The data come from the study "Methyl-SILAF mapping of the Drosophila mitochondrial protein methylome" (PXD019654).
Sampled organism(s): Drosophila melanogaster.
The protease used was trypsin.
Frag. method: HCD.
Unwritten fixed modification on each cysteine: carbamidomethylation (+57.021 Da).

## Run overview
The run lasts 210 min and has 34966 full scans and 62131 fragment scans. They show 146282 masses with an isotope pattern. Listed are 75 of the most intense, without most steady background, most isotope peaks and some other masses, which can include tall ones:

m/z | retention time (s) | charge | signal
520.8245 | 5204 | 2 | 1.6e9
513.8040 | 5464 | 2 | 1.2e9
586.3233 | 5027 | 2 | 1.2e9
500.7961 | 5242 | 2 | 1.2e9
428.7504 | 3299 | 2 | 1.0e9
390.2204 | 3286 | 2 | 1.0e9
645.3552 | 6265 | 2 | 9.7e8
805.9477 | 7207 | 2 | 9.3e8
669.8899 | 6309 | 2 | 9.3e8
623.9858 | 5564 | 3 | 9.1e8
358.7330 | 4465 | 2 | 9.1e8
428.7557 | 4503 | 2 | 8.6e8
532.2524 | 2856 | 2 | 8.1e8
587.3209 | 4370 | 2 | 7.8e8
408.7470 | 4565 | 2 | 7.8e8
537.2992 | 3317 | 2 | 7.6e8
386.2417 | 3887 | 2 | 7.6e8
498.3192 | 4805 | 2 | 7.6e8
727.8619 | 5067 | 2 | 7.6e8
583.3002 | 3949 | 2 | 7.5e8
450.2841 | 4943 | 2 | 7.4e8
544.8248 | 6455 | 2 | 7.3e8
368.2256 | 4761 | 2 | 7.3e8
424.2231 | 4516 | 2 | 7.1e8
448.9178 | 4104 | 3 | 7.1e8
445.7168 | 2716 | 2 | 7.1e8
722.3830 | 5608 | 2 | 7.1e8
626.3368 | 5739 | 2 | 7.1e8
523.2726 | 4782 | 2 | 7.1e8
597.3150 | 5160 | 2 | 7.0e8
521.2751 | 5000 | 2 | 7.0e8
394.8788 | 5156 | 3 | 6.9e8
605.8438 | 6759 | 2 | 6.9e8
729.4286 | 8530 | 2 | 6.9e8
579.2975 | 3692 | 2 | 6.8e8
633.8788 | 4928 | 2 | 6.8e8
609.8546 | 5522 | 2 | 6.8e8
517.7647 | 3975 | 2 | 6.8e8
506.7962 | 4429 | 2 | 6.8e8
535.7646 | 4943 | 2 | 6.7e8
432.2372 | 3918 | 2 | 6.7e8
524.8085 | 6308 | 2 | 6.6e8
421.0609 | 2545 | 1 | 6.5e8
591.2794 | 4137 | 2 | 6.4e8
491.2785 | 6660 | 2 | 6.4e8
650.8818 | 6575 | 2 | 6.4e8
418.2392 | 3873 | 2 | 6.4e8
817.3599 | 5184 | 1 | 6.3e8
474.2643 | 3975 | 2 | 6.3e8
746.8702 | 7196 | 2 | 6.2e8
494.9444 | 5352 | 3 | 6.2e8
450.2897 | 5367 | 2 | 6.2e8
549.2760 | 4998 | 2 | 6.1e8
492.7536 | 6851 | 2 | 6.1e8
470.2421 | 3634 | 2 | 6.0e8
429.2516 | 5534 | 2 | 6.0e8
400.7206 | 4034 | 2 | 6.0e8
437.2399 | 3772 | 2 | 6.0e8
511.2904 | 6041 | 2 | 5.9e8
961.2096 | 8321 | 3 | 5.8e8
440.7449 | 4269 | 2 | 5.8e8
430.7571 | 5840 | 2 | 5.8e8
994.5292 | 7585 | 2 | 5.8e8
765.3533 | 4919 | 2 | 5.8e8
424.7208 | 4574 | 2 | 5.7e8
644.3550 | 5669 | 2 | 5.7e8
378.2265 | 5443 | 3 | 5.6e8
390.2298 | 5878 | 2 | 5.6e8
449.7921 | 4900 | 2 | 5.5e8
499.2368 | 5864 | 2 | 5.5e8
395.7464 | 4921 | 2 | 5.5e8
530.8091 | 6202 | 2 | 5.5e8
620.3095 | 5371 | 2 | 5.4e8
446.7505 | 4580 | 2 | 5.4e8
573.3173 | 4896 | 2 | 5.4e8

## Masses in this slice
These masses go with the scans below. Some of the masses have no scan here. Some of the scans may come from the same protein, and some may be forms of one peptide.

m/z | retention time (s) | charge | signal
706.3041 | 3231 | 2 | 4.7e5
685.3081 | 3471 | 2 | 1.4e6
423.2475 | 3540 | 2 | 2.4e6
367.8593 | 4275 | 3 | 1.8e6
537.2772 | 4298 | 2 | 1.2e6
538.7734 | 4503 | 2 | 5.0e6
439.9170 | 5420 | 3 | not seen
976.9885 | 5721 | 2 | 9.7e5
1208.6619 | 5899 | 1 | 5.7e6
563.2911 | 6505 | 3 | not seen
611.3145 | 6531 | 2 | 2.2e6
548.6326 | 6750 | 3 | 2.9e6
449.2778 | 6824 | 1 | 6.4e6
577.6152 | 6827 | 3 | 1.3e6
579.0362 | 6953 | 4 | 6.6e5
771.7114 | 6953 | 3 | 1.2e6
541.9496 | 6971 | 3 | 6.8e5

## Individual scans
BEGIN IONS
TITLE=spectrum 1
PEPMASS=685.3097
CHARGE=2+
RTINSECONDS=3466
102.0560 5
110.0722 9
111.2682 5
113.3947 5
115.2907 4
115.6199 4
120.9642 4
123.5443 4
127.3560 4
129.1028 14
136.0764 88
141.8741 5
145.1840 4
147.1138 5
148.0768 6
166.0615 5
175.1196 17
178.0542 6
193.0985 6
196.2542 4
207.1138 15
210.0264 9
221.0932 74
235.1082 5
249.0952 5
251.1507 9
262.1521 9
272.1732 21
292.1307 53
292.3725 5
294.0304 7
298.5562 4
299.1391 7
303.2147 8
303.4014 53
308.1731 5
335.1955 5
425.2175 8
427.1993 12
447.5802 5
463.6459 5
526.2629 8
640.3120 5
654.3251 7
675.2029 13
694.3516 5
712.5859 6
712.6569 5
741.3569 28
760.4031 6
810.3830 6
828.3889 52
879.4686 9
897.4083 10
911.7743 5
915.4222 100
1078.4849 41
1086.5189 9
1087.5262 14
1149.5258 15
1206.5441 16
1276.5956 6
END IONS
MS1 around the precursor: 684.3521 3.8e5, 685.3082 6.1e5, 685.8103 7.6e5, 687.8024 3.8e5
Labelled peaks:
ion	m/z
y1	175.12
y2	262.15
y3	425.22
y4	526.26
y5	654.33
y6	741.36
y7	828.39
y8	915.42
y9	1078.48
y10	1149.53
y11	1206.54
b2	221.09
b3	292.13
y7-18	810.38
y8-18	897.41
a2	193.10
internal AY-28	207.11
internal AY	235.11
immonium Y	136.08
Putative peptide: YGAYSSSQTYSR, probability 99%
From: beta-N-acetylhexosaminidase (Hexo2, Q9W3C4)

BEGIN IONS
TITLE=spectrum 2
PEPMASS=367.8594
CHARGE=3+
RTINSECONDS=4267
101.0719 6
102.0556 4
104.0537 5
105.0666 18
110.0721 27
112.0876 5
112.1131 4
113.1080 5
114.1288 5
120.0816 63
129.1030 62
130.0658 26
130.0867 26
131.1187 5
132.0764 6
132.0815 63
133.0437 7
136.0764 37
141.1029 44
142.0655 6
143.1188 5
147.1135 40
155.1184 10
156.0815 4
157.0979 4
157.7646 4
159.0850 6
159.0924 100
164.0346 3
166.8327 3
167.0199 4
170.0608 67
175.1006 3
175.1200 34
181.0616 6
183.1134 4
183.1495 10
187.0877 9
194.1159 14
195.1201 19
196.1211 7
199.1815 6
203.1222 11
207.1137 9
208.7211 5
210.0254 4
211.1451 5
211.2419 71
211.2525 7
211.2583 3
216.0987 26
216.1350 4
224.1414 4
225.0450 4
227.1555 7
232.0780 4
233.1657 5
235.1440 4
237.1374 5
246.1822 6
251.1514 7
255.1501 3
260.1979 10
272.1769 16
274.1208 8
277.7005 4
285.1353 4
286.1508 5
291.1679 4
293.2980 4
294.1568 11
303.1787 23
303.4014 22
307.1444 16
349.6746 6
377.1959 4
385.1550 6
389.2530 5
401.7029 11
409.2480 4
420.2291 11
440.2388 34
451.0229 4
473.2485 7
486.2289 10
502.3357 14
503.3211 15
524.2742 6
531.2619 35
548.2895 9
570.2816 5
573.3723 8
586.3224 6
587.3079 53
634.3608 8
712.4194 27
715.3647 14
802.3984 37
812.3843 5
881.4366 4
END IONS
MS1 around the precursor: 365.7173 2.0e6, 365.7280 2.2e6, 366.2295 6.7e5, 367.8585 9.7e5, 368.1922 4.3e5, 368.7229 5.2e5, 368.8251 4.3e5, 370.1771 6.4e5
Labelled peaks:
ion	m/z
y1	175.12
y2	303.18
y3	440.24
y4	587.31
y4^2	294.16
y5	715.36
y6	802.40
y6^2	401.70
y2-17	286.15
y4-17	570.28
y5-17^2	349.67
y7-17^2	486.23
a2	272.18
immonium Q	101.07
immonium H	110.07
immonium R-17	112.09
immonium F	120.08
immonium W	159.09
Putative peptide: LWSQFHQR, probability 98%
From: beta-N-acetylhexosaminidase (Hexo2, Q9W3C4)

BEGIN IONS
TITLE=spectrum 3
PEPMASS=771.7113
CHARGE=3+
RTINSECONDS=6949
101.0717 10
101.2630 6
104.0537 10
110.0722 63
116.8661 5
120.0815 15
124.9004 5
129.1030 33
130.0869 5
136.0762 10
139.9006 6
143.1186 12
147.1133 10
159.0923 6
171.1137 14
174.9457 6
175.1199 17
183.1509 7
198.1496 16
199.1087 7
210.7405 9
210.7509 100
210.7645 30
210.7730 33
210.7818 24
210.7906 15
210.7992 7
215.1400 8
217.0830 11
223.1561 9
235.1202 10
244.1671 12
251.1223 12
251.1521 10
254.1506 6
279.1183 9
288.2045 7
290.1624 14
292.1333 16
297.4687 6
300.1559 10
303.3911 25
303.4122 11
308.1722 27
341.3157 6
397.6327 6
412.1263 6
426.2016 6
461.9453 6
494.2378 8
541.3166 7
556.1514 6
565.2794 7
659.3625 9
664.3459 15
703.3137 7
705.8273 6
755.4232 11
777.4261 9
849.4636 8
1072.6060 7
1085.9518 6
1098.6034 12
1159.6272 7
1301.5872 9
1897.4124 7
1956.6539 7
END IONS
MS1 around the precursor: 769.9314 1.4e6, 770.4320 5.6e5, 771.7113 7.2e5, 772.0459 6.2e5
Labelled peaks:
ion	m/z
y2	292.13
y10	1301.59
b2	171.11
b3	308.17
b5	494.24
b6	565.28
b7	664.35
b8	777.43
b3-18	290.16
a2	143.12
immonium Q	101.07
immonium H	110.07
immonium W	159.09
Putative peptide: GIHADAVIPHWCVLHEGQCL picked at isotope +1, probability 90%
From: beta-N-acetylhexosaminidase (Hexo2, Q9W3C4)

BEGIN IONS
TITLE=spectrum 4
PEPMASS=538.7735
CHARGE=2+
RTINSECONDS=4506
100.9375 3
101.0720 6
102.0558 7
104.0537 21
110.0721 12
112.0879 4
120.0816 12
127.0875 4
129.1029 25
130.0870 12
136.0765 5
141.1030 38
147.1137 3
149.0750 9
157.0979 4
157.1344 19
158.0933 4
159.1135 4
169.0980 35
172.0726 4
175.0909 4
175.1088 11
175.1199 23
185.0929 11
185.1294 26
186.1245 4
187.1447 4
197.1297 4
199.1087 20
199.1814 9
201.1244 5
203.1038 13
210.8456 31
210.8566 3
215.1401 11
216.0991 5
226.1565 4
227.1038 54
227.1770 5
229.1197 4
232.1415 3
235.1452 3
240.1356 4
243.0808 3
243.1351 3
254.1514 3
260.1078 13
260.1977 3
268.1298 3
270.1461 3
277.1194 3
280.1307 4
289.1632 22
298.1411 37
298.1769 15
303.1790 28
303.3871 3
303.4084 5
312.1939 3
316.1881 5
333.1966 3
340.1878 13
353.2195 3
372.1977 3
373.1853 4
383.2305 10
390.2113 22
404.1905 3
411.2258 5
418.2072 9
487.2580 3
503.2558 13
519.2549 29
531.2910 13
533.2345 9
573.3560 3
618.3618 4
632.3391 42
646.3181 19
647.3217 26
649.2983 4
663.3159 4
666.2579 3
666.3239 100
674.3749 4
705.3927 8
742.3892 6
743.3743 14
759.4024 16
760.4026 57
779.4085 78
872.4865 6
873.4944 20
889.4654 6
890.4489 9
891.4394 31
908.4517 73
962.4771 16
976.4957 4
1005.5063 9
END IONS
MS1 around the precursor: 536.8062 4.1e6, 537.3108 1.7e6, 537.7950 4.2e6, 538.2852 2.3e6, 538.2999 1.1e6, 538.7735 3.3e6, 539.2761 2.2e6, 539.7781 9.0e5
Labelled peaks:
ion	m/z
y1	175.12
y2	303.18
y3	390.21
y4	519.25
y5	666.32
y6	779.41
y7	908.45
y8	1005.51
y8^2	503.26
b2	169.10
b3	298.14
b4	411.23
y1-17	158.09
y3-18	372.20
y3-17	373.19
y5-17	649.30
y7-18	890.45
b3-18	280.13
a2	141.10
a3	270.15
a4	383.23
internal PEI	340.19
internal PEIF	487.26
immonium Q	101.07
immonium E	102.06
immonium R-17	112.09
immonium F	120.08
Putative peptide: APEIFESQR, probability 99%
From: beta-N-acetylhexosaminidase (Hexo2, Q9W3C4)

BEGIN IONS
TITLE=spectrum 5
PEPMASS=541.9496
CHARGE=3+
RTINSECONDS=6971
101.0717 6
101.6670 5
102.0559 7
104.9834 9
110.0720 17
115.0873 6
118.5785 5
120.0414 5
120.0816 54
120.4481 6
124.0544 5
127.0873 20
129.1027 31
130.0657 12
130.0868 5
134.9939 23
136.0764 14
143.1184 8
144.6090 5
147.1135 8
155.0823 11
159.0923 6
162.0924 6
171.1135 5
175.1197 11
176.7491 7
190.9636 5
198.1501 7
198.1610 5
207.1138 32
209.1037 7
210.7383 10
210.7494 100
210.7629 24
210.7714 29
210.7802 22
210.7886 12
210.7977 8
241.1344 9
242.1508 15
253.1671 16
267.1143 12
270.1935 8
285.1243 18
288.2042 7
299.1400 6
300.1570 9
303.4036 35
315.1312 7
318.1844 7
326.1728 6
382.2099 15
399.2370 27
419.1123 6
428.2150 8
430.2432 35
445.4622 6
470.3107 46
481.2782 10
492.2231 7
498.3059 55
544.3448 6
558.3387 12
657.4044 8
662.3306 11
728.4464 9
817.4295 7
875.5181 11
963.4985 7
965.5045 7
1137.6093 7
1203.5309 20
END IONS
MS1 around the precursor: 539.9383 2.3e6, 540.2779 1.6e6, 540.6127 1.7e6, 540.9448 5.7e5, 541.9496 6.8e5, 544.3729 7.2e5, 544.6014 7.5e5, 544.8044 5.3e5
Labelled peaks:
ion	m/z
y1	175.12
y4	430.24
y5	558.34
y6	657.40
y7	728.45
y8	875.52
y10	1137.61
b2	155.08
y4-17^2	207.11
a2	127.09
internal FAV	318.18
immonium Q	101.07
immonium F	120.08
Putative peptide: GPGFQDFFAVKPASR, probability 99%
From: CDK5RAP1-like protein (CG6345, Q9VGZ1)

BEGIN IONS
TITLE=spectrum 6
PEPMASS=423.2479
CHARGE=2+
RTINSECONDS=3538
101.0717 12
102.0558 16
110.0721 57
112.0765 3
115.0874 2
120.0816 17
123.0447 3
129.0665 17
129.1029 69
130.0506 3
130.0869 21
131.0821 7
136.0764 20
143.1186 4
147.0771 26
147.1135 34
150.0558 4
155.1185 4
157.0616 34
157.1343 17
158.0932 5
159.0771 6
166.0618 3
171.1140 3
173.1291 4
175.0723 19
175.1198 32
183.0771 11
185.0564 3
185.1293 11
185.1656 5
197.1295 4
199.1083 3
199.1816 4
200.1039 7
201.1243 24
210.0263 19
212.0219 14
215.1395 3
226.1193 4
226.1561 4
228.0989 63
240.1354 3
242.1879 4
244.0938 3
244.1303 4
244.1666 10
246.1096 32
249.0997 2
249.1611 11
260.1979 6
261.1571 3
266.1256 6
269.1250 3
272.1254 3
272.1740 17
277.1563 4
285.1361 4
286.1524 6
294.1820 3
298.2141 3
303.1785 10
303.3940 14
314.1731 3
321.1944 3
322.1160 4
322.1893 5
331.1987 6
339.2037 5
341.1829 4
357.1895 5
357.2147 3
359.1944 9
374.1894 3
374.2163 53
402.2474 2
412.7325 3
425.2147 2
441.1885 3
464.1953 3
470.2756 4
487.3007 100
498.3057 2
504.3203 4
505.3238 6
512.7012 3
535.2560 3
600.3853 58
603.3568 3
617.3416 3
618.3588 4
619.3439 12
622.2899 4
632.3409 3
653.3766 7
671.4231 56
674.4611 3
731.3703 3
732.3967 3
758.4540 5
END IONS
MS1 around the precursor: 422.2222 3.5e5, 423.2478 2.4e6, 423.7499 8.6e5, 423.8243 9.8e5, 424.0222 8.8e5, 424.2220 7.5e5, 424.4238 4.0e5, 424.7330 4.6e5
Labelled peaks:
ion	m/z
y1	175.12
y2	303.18
y3	374.22
y4	487.30
y5	600.39
y6	671.42
y7	758.45
b2	175.07
b3	246.11
b4	359.19
y1-17	158.09
y2-17	286.15
y3-17	357.19
y4-17	470.28
b2-18	157.06
b3-18	228.10
b4-18	341.18
a2	147.08
a4	331.20
internal SA-28	131.08
internal AL-28	157.13
internal SA	159.08
internal AL	185.13
internal AQ	200.10
internal ALL	298.21
immonium Q	101.07
Putative peptide: SSALLAQR, probability 99%
From: beta-N-acetylhexosaminidase (Hexo2, Q9W3C4)

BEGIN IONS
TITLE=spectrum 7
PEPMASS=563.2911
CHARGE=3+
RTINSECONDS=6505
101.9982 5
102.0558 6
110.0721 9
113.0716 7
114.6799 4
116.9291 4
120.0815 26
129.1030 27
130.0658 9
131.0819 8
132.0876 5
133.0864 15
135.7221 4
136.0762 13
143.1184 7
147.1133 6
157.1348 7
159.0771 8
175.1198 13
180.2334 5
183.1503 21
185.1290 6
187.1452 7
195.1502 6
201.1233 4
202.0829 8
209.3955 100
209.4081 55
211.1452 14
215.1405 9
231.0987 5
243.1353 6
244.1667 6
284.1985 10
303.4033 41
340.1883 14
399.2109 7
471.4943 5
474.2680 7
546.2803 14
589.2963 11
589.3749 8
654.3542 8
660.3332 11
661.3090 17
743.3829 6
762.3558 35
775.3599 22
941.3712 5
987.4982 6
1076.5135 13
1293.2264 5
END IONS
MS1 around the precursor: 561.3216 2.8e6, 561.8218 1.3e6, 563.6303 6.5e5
Labelled peaks:
ion	m/z
y1	175.12
y3	399.21
y4	546.28
y5	661.31
y6	762.36
y9	1076.51
b2	159.08
a2	131.08
internal PLE	340.19
immonium E	102.06
immonium H	110.07
immonium F	120.08
Putative peptide: GTPLELSNITDFHSR picked at isotope +1, probability 99%
From: CDK5RAP1-like protein (CG6345, Q9VGZ1)

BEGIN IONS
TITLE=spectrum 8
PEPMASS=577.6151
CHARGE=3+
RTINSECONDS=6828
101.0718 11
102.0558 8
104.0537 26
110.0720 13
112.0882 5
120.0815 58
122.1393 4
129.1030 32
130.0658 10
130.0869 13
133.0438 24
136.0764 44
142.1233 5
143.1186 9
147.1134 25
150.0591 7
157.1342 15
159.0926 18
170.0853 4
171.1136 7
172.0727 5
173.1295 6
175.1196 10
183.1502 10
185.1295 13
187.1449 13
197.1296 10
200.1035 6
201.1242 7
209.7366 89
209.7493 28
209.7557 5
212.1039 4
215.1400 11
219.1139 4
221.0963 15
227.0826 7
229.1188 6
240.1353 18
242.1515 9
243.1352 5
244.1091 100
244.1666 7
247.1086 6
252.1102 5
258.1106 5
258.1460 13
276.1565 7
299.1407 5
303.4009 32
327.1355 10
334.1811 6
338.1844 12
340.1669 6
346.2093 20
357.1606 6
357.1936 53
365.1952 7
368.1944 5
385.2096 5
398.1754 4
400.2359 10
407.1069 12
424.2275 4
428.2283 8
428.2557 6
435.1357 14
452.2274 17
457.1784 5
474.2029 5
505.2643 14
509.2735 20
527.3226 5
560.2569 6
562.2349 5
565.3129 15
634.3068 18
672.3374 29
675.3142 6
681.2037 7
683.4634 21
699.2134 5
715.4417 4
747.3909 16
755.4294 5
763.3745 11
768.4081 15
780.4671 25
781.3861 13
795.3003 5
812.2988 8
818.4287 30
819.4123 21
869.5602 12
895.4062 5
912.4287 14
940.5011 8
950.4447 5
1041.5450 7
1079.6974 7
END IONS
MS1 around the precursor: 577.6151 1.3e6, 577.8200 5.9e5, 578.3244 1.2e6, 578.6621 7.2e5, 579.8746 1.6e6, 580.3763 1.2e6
Labelled peaks:
ion	m/z
y1	147.11
y3	346.21
y4	509.27
y5	672.34
y6	819.41
y7	950.44
b2	201.12
b3	338.18
b4	452.23
b5	565.31
b7	781.39
b8	912.43
y1-18	129.10
y1-17	130.09
y2-17	258.15
b7-18	763.37
b8-17	895.41
a2	173.13
internal LHN	365.20
internal YYA	398.18
internal FYY	474.20
immonium Q	101.07
immonium E	102.06
immonium M	104.05
immonium H	110.07
immonium F	120.08
immonium Y	136.08
Putative peptide: SLHNISEMFYYAQK, probability 99%
From: Mitochondrial Rho GTPase (Miro, Q8IMX7)

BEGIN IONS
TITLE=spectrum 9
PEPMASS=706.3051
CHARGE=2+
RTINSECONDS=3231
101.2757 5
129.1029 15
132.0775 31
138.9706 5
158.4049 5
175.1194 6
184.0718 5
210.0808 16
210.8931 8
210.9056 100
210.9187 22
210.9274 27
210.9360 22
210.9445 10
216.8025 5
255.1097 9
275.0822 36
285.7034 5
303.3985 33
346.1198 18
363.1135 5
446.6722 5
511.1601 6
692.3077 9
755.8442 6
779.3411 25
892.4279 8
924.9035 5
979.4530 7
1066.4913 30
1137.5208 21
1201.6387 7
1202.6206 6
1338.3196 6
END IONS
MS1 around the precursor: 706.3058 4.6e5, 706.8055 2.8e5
Labelled peaks:
ion	m/z
y6	692.31
y7	779.34
y8	892.43
y9	979.45
y10	1066.49
y11	1137.52
b2	275.08
b3	346.12
y1-18	129.10
Putative peptide: NCASSLSCEANAK, probability 99%
From: DUF753 domain-containing protein (Dmel\CG13492, Q8MLU9)

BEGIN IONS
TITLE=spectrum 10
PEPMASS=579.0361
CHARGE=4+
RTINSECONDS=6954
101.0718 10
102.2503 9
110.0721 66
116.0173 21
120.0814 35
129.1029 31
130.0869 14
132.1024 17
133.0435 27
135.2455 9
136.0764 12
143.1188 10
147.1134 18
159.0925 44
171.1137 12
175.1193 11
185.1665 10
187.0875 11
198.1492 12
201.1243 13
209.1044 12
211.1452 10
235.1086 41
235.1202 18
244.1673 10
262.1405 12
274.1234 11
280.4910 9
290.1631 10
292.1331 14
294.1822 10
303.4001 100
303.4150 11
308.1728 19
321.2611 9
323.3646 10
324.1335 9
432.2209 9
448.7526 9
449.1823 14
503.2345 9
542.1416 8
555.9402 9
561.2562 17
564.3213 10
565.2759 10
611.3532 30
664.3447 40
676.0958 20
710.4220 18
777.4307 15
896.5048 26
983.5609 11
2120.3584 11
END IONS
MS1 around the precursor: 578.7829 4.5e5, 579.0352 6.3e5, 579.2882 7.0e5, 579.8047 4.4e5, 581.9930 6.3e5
Labelled peaks:
ion	m/z
y1	132.10
y2	292.13
b2	171.11
b3	308.17
b6	565.28
b7	664.34
b8	777.43
y2-18	274.12
b3-18	290.16
a2	143.12
internal HAD	324.13
immonium Q	101.07
immonium H	110.07
immonium C(cam)	133.04
immonium W	159.09
Putative peptide: GIHADAVIPHWCVLHEGQCL picked at isotope +1, probability 90%
From: beta-N-acetylhexosaminidase (Hexo2, Q9W3C4)

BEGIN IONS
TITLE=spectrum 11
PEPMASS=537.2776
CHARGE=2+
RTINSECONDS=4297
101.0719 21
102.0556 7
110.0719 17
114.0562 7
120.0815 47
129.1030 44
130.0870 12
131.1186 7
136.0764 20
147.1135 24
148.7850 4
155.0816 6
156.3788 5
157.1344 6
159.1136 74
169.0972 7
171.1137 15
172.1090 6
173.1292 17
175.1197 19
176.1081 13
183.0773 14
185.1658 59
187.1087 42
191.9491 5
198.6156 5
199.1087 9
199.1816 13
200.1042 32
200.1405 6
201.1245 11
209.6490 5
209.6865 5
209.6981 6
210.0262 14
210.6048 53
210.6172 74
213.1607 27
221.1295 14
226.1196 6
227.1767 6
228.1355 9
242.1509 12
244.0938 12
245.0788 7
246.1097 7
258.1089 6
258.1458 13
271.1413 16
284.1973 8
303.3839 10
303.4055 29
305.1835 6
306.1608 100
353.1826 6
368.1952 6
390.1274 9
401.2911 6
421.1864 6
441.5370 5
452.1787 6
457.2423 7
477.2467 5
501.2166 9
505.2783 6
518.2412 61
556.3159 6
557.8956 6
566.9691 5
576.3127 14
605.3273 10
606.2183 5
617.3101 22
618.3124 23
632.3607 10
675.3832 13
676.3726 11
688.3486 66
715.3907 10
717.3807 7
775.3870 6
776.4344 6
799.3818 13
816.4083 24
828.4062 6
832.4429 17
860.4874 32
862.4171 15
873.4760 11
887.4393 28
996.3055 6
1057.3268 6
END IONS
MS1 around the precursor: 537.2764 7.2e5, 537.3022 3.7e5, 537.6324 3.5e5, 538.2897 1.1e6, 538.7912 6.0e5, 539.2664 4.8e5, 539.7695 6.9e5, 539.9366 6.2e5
Labelled peaks:
ion	m/z
y1	175.12
y2	306.16
y3	421.19
y4	518.24
y5	617.31
y6	688.35
y7	816.41
y8	887.44
b2	187.11
b3	258.15
b5	457.24
b6	556.32
y4-17	501.22
y7-17	799.38
b2-18	169.10
b4-18	368.20
a2	159.11
internal AQA	271.14
immonium Q	101.07
Putative peptide: SVAQAVPDMR, probability 99%
From: CDK5RAP1-like protein (CG6345, Q9VGZ1)

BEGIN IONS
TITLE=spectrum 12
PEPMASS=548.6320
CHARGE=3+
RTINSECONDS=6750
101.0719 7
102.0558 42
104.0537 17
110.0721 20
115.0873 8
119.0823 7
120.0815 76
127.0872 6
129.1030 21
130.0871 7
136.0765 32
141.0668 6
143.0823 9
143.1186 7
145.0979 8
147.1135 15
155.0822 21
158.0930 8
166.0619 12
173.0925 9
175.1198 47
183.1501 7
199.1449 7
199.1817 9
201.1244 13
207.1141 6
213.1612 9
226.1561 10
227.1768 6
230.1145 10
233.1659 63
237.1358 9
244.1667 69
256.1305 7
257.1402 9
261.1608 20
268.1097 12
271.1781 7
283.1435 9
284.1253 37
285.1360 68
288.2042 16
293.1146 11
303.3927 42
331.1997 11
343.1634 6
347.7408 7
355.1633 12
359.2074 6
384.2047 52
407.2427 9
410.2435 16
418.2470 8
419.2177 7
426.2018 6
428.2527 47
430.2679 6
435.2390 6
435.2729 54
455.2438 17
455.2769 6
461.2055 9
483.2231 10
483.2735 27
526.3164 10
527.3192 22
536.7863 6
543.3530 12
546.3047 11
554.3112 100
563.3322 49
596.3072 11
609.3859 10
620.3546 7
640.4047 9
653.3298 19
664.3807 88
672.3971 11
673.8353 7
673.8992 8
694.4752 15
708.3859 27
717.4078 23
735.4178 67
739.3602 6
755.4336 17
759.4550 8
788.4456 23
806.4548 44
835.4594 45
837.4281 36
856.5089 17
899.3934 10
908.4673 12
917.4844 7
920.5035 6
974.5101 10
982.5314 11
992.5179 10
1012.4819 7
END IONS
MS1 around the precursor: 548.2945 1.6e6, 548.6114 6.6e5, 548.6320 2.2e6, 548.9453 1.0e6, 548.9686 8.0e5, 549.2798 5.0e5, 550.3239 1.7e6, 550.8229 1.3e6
Labelled peaks:
ion	m/z
y1	175.12
y2	288.20
y3	435.27
y4	563.33
y5	664.38
y6	735.42
y7	806.45
y9	992.52
b2	285.14
b3	384.20
b4	483.27
b5	554.31
b7	708.39
b8	837.43
b8^2	419.22
b9	908.47
y1-17	158.09
y2-17	271.18
y3-17	418.25
y4-17	546.30
y6-18	717.41
y6-18^2	359.21
y7-18	788.45
y8-18	917.48
y9-18	974.51
a2	257.14
a4	455.28
a5	526.32
internal AA-28	115.09
internal PG-28	127.09
internal AA	143.08
internal AT-28	145.10
internal PG	155.08
internal AT	173.09
internal VV	199.14
internal TQ	230.11
internal FL-28	233.17
internal HV	237.14
internal FL	261.16
internal PGE	284.13
internal APGE	355.16
internal HVVA	407.24
internal PGEAA	426.20
immonium Q	101.07
immonium E	102.06
immonium H	110.07
immonium F	120.08
a5 isotope	527.32
Putative peptide: FHVVAPGEAATQFLR picked at isotope +1, probability 99%
From: beta-N-acetylhexosaminidase (Hexo2, Q9W3C4)

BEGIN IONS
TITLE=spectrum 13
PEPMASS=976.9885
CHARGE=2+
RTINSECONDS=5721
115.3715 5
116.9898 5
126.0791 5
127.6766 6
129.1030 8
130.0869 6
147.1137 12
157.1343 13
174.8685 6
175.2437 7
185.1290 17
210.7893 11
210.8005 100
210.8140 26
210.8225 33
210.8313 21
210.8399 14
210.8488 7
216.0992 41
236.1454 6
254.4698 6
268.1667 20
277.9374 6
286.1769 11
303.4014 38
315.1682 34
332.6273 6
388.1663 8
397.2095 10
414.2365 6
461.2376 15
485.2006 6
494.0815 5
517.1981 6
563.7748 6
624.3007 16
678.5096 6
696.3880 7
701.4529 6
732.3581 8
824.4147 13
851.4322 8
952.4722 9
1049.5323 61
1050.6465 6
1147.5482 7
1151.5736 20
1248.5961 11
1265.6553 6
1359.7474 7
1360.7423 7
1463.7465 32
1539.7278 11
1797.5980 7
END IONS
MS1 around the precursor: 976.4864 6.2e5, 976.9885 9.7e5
Labelled peaks:
ion	m/z
y1	147.11
y4	461.24
y5	624.30
y7	851.43
y10	1151.57
b2	216.10
b3	315.17
b4	414.24
y1-18	129.10
y1-17	130.09
b4-17	397.21
internal NCI	388.17
Putative peptide: TNVVNCINSVQVYGQEK picked at isotope +1, probability 95%
From: Mitochondrial Rho GTPase (Miro, Q8IMX7)

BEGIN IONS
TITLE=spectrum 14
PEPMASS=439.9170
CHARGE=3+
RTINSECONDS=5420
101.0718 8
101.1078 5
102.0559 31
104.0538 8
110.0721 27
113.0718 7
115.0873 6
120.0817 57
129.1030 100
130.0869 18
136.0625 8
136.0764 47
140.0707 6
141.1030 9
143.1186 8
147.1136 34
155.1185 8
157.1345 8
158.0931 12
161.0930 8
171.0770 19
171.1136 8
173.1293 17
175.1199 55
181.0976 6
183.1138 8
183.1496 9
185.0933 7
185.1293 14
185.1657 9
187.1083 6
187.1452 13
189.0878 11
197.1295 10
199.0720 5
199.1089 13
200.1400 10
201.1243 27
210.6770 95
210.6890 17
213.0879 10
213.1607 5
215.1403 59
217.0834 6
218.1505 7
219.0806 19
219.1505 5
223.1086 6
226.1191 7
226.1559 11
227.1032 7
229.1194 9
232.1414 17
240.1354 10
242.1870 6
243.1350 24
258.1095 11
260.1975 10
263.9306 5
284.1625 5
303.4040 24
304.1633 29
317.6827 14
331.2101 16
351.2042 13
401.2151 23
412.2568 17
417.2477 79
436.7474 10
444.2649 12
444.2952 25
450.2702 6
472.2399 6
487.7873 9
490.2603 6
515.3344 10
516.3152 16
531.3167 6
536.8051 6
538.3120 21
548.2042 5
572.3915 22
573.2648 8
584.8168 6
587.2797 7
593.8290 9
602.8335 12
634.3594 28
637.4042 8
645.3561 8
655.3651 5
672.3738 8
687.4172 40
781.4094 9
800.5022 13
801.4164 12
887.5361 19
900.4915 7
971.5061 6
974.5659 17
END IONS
Labelled peaks: -
Putative peptide: unknown

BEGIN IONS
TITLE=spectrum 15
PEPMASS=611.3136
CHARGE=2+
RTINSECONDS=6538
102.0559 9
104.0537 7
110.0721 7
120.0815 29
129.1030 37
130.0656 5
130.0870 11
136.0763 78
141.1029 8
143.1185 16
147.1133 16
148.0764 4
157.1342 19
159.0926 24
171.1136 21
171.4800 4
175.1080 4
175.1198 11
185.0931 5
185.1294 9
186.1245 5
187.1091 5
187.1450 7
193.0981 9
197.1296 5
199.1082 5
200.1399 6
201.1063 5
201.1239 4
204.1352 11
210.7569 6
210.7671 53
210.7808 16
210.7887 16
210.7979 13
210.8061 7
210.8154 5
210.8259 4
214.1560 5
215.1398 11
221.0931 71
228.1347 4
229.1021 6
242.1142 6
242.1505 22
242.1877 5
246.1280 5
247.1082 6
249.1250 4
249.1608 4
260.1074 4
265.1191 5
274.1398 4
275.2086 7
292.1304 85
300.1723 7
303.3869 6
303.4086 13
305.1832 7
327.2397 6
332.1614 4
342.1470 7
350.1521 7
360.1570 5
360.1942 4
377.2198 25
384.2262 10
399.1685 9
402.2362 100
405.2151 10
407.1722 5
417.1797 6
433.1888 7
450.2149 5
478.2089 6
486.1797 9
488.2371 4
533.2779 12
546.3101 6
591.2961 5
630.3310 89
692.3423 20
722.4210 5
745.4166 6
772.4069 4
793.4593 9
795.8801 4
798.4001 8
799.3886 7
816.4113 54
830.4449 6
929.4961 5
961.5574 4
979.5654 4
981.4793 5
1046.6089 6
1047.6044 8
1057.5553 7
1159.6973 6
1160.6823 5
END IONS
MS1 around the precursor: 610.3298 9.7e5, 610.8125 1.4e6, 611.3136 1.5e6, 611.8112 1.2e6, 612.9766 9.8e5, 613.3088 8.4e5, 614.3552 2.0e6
Labelled peaks:
ion	m/z
y1	147.11
y2	204.14
y3	305.18
y4	402.24
y5	533.28
y6	630.33
y7	816.41
y8	929.50
y10	1057.56
b2	221.09
b3	292.13
b4	405.22
b5	591.30
y1-18	129.10
y1-17	130.09
y2-18	186.12
y2-17	187.11
y4-18	384.23
y7-18	798.40
y7-17	799.39
a2	193.10
a4	377.22
internal AI-28	157.13
internal PT-28	171.11
internal AI	185.13
internal PT	199.11
internal PM-28	201.11
internal PM	229.10
internal GAI	242.15
internal IW	300.17
immonium M	104.05
immonium Y	136.08
immonium W	159.09
Putative peptide: YGAIWPMPTGK picked at isotope +1, probability 99%
From: beta-N-acetylhexosaminidase (Hexo2, Q9W3C4)

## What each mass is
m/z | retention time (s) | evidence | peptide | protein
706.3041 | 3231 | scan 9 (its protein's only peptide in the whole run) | NCASSLSCEANAK | DUF753 domain-containing protein (Q8MLU9) (rests on one peptide)
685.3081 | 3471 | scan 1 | YGAYSSSQTYSR | Hexo2
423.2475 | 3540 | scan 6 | SSALLAQR | Hexo2
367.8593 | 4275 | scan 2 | LWSQFHQR | Hexo2
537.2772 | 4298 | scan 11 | SVAQAVPDMR | CG6345
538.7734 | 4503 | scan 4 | APEIFESQR | Hexo2
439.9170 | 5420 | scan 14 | unlabelled | -
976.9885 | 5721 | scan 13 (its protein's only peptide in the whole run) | TNVVNCINSVQVYGQEK picked at isotope +1 | Miro (rests on one peptide)
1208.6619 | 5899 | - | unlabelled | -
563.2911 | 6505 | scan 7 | GTPLELSNITDFHSR picked at isotope +1 | CG6345
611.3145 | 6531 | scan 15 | YGAIWPMPTGK picked at isotope +1 | Hexo2
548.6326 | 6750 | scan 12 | FHVVAPGEAATQFLR picked at isotope +1 | Hexo2
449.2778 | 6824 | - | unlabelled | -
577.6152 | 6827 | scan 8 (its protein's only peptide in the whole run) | SLHNISEMFYYAQK | Miro (rests on one peptide)
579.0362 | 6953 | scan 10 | GIHADAVIPHWCVLHEGQCL picked at isotope +1 | Hexo2
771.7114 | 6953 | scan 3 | GIHADAVIPHWCVLHEGQCL picked at isotope +1 | Hexo2
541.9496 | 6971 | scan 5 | GPGFQDFFAVKPASR | CG6345

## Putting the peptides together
- Scans 1, 2, 3, 4, 6, 10, 12 and 15: 7 peptides of beta-N-acetylhexosaminidase (Hexo2, Q9W3C4). These scans cover residues 73-81, 90-100, 118-132, 292-303, 431-438, 583-590 and 603-622 of its 622 residues.
- Scans 5, 7 and 11: 3 peptides of CDK5RAP1-like protein (CG6345, Q9VGZ1). These scans cover residues 52-66, 339-348 and 565-579 of its 583 residues.
- Scans 8 and 13: 2 peptides of Mitochondrial Rho GTPase (Miro, Q8IMX7). These scans cover residues 177-190 and 481-497 of its 652 residues.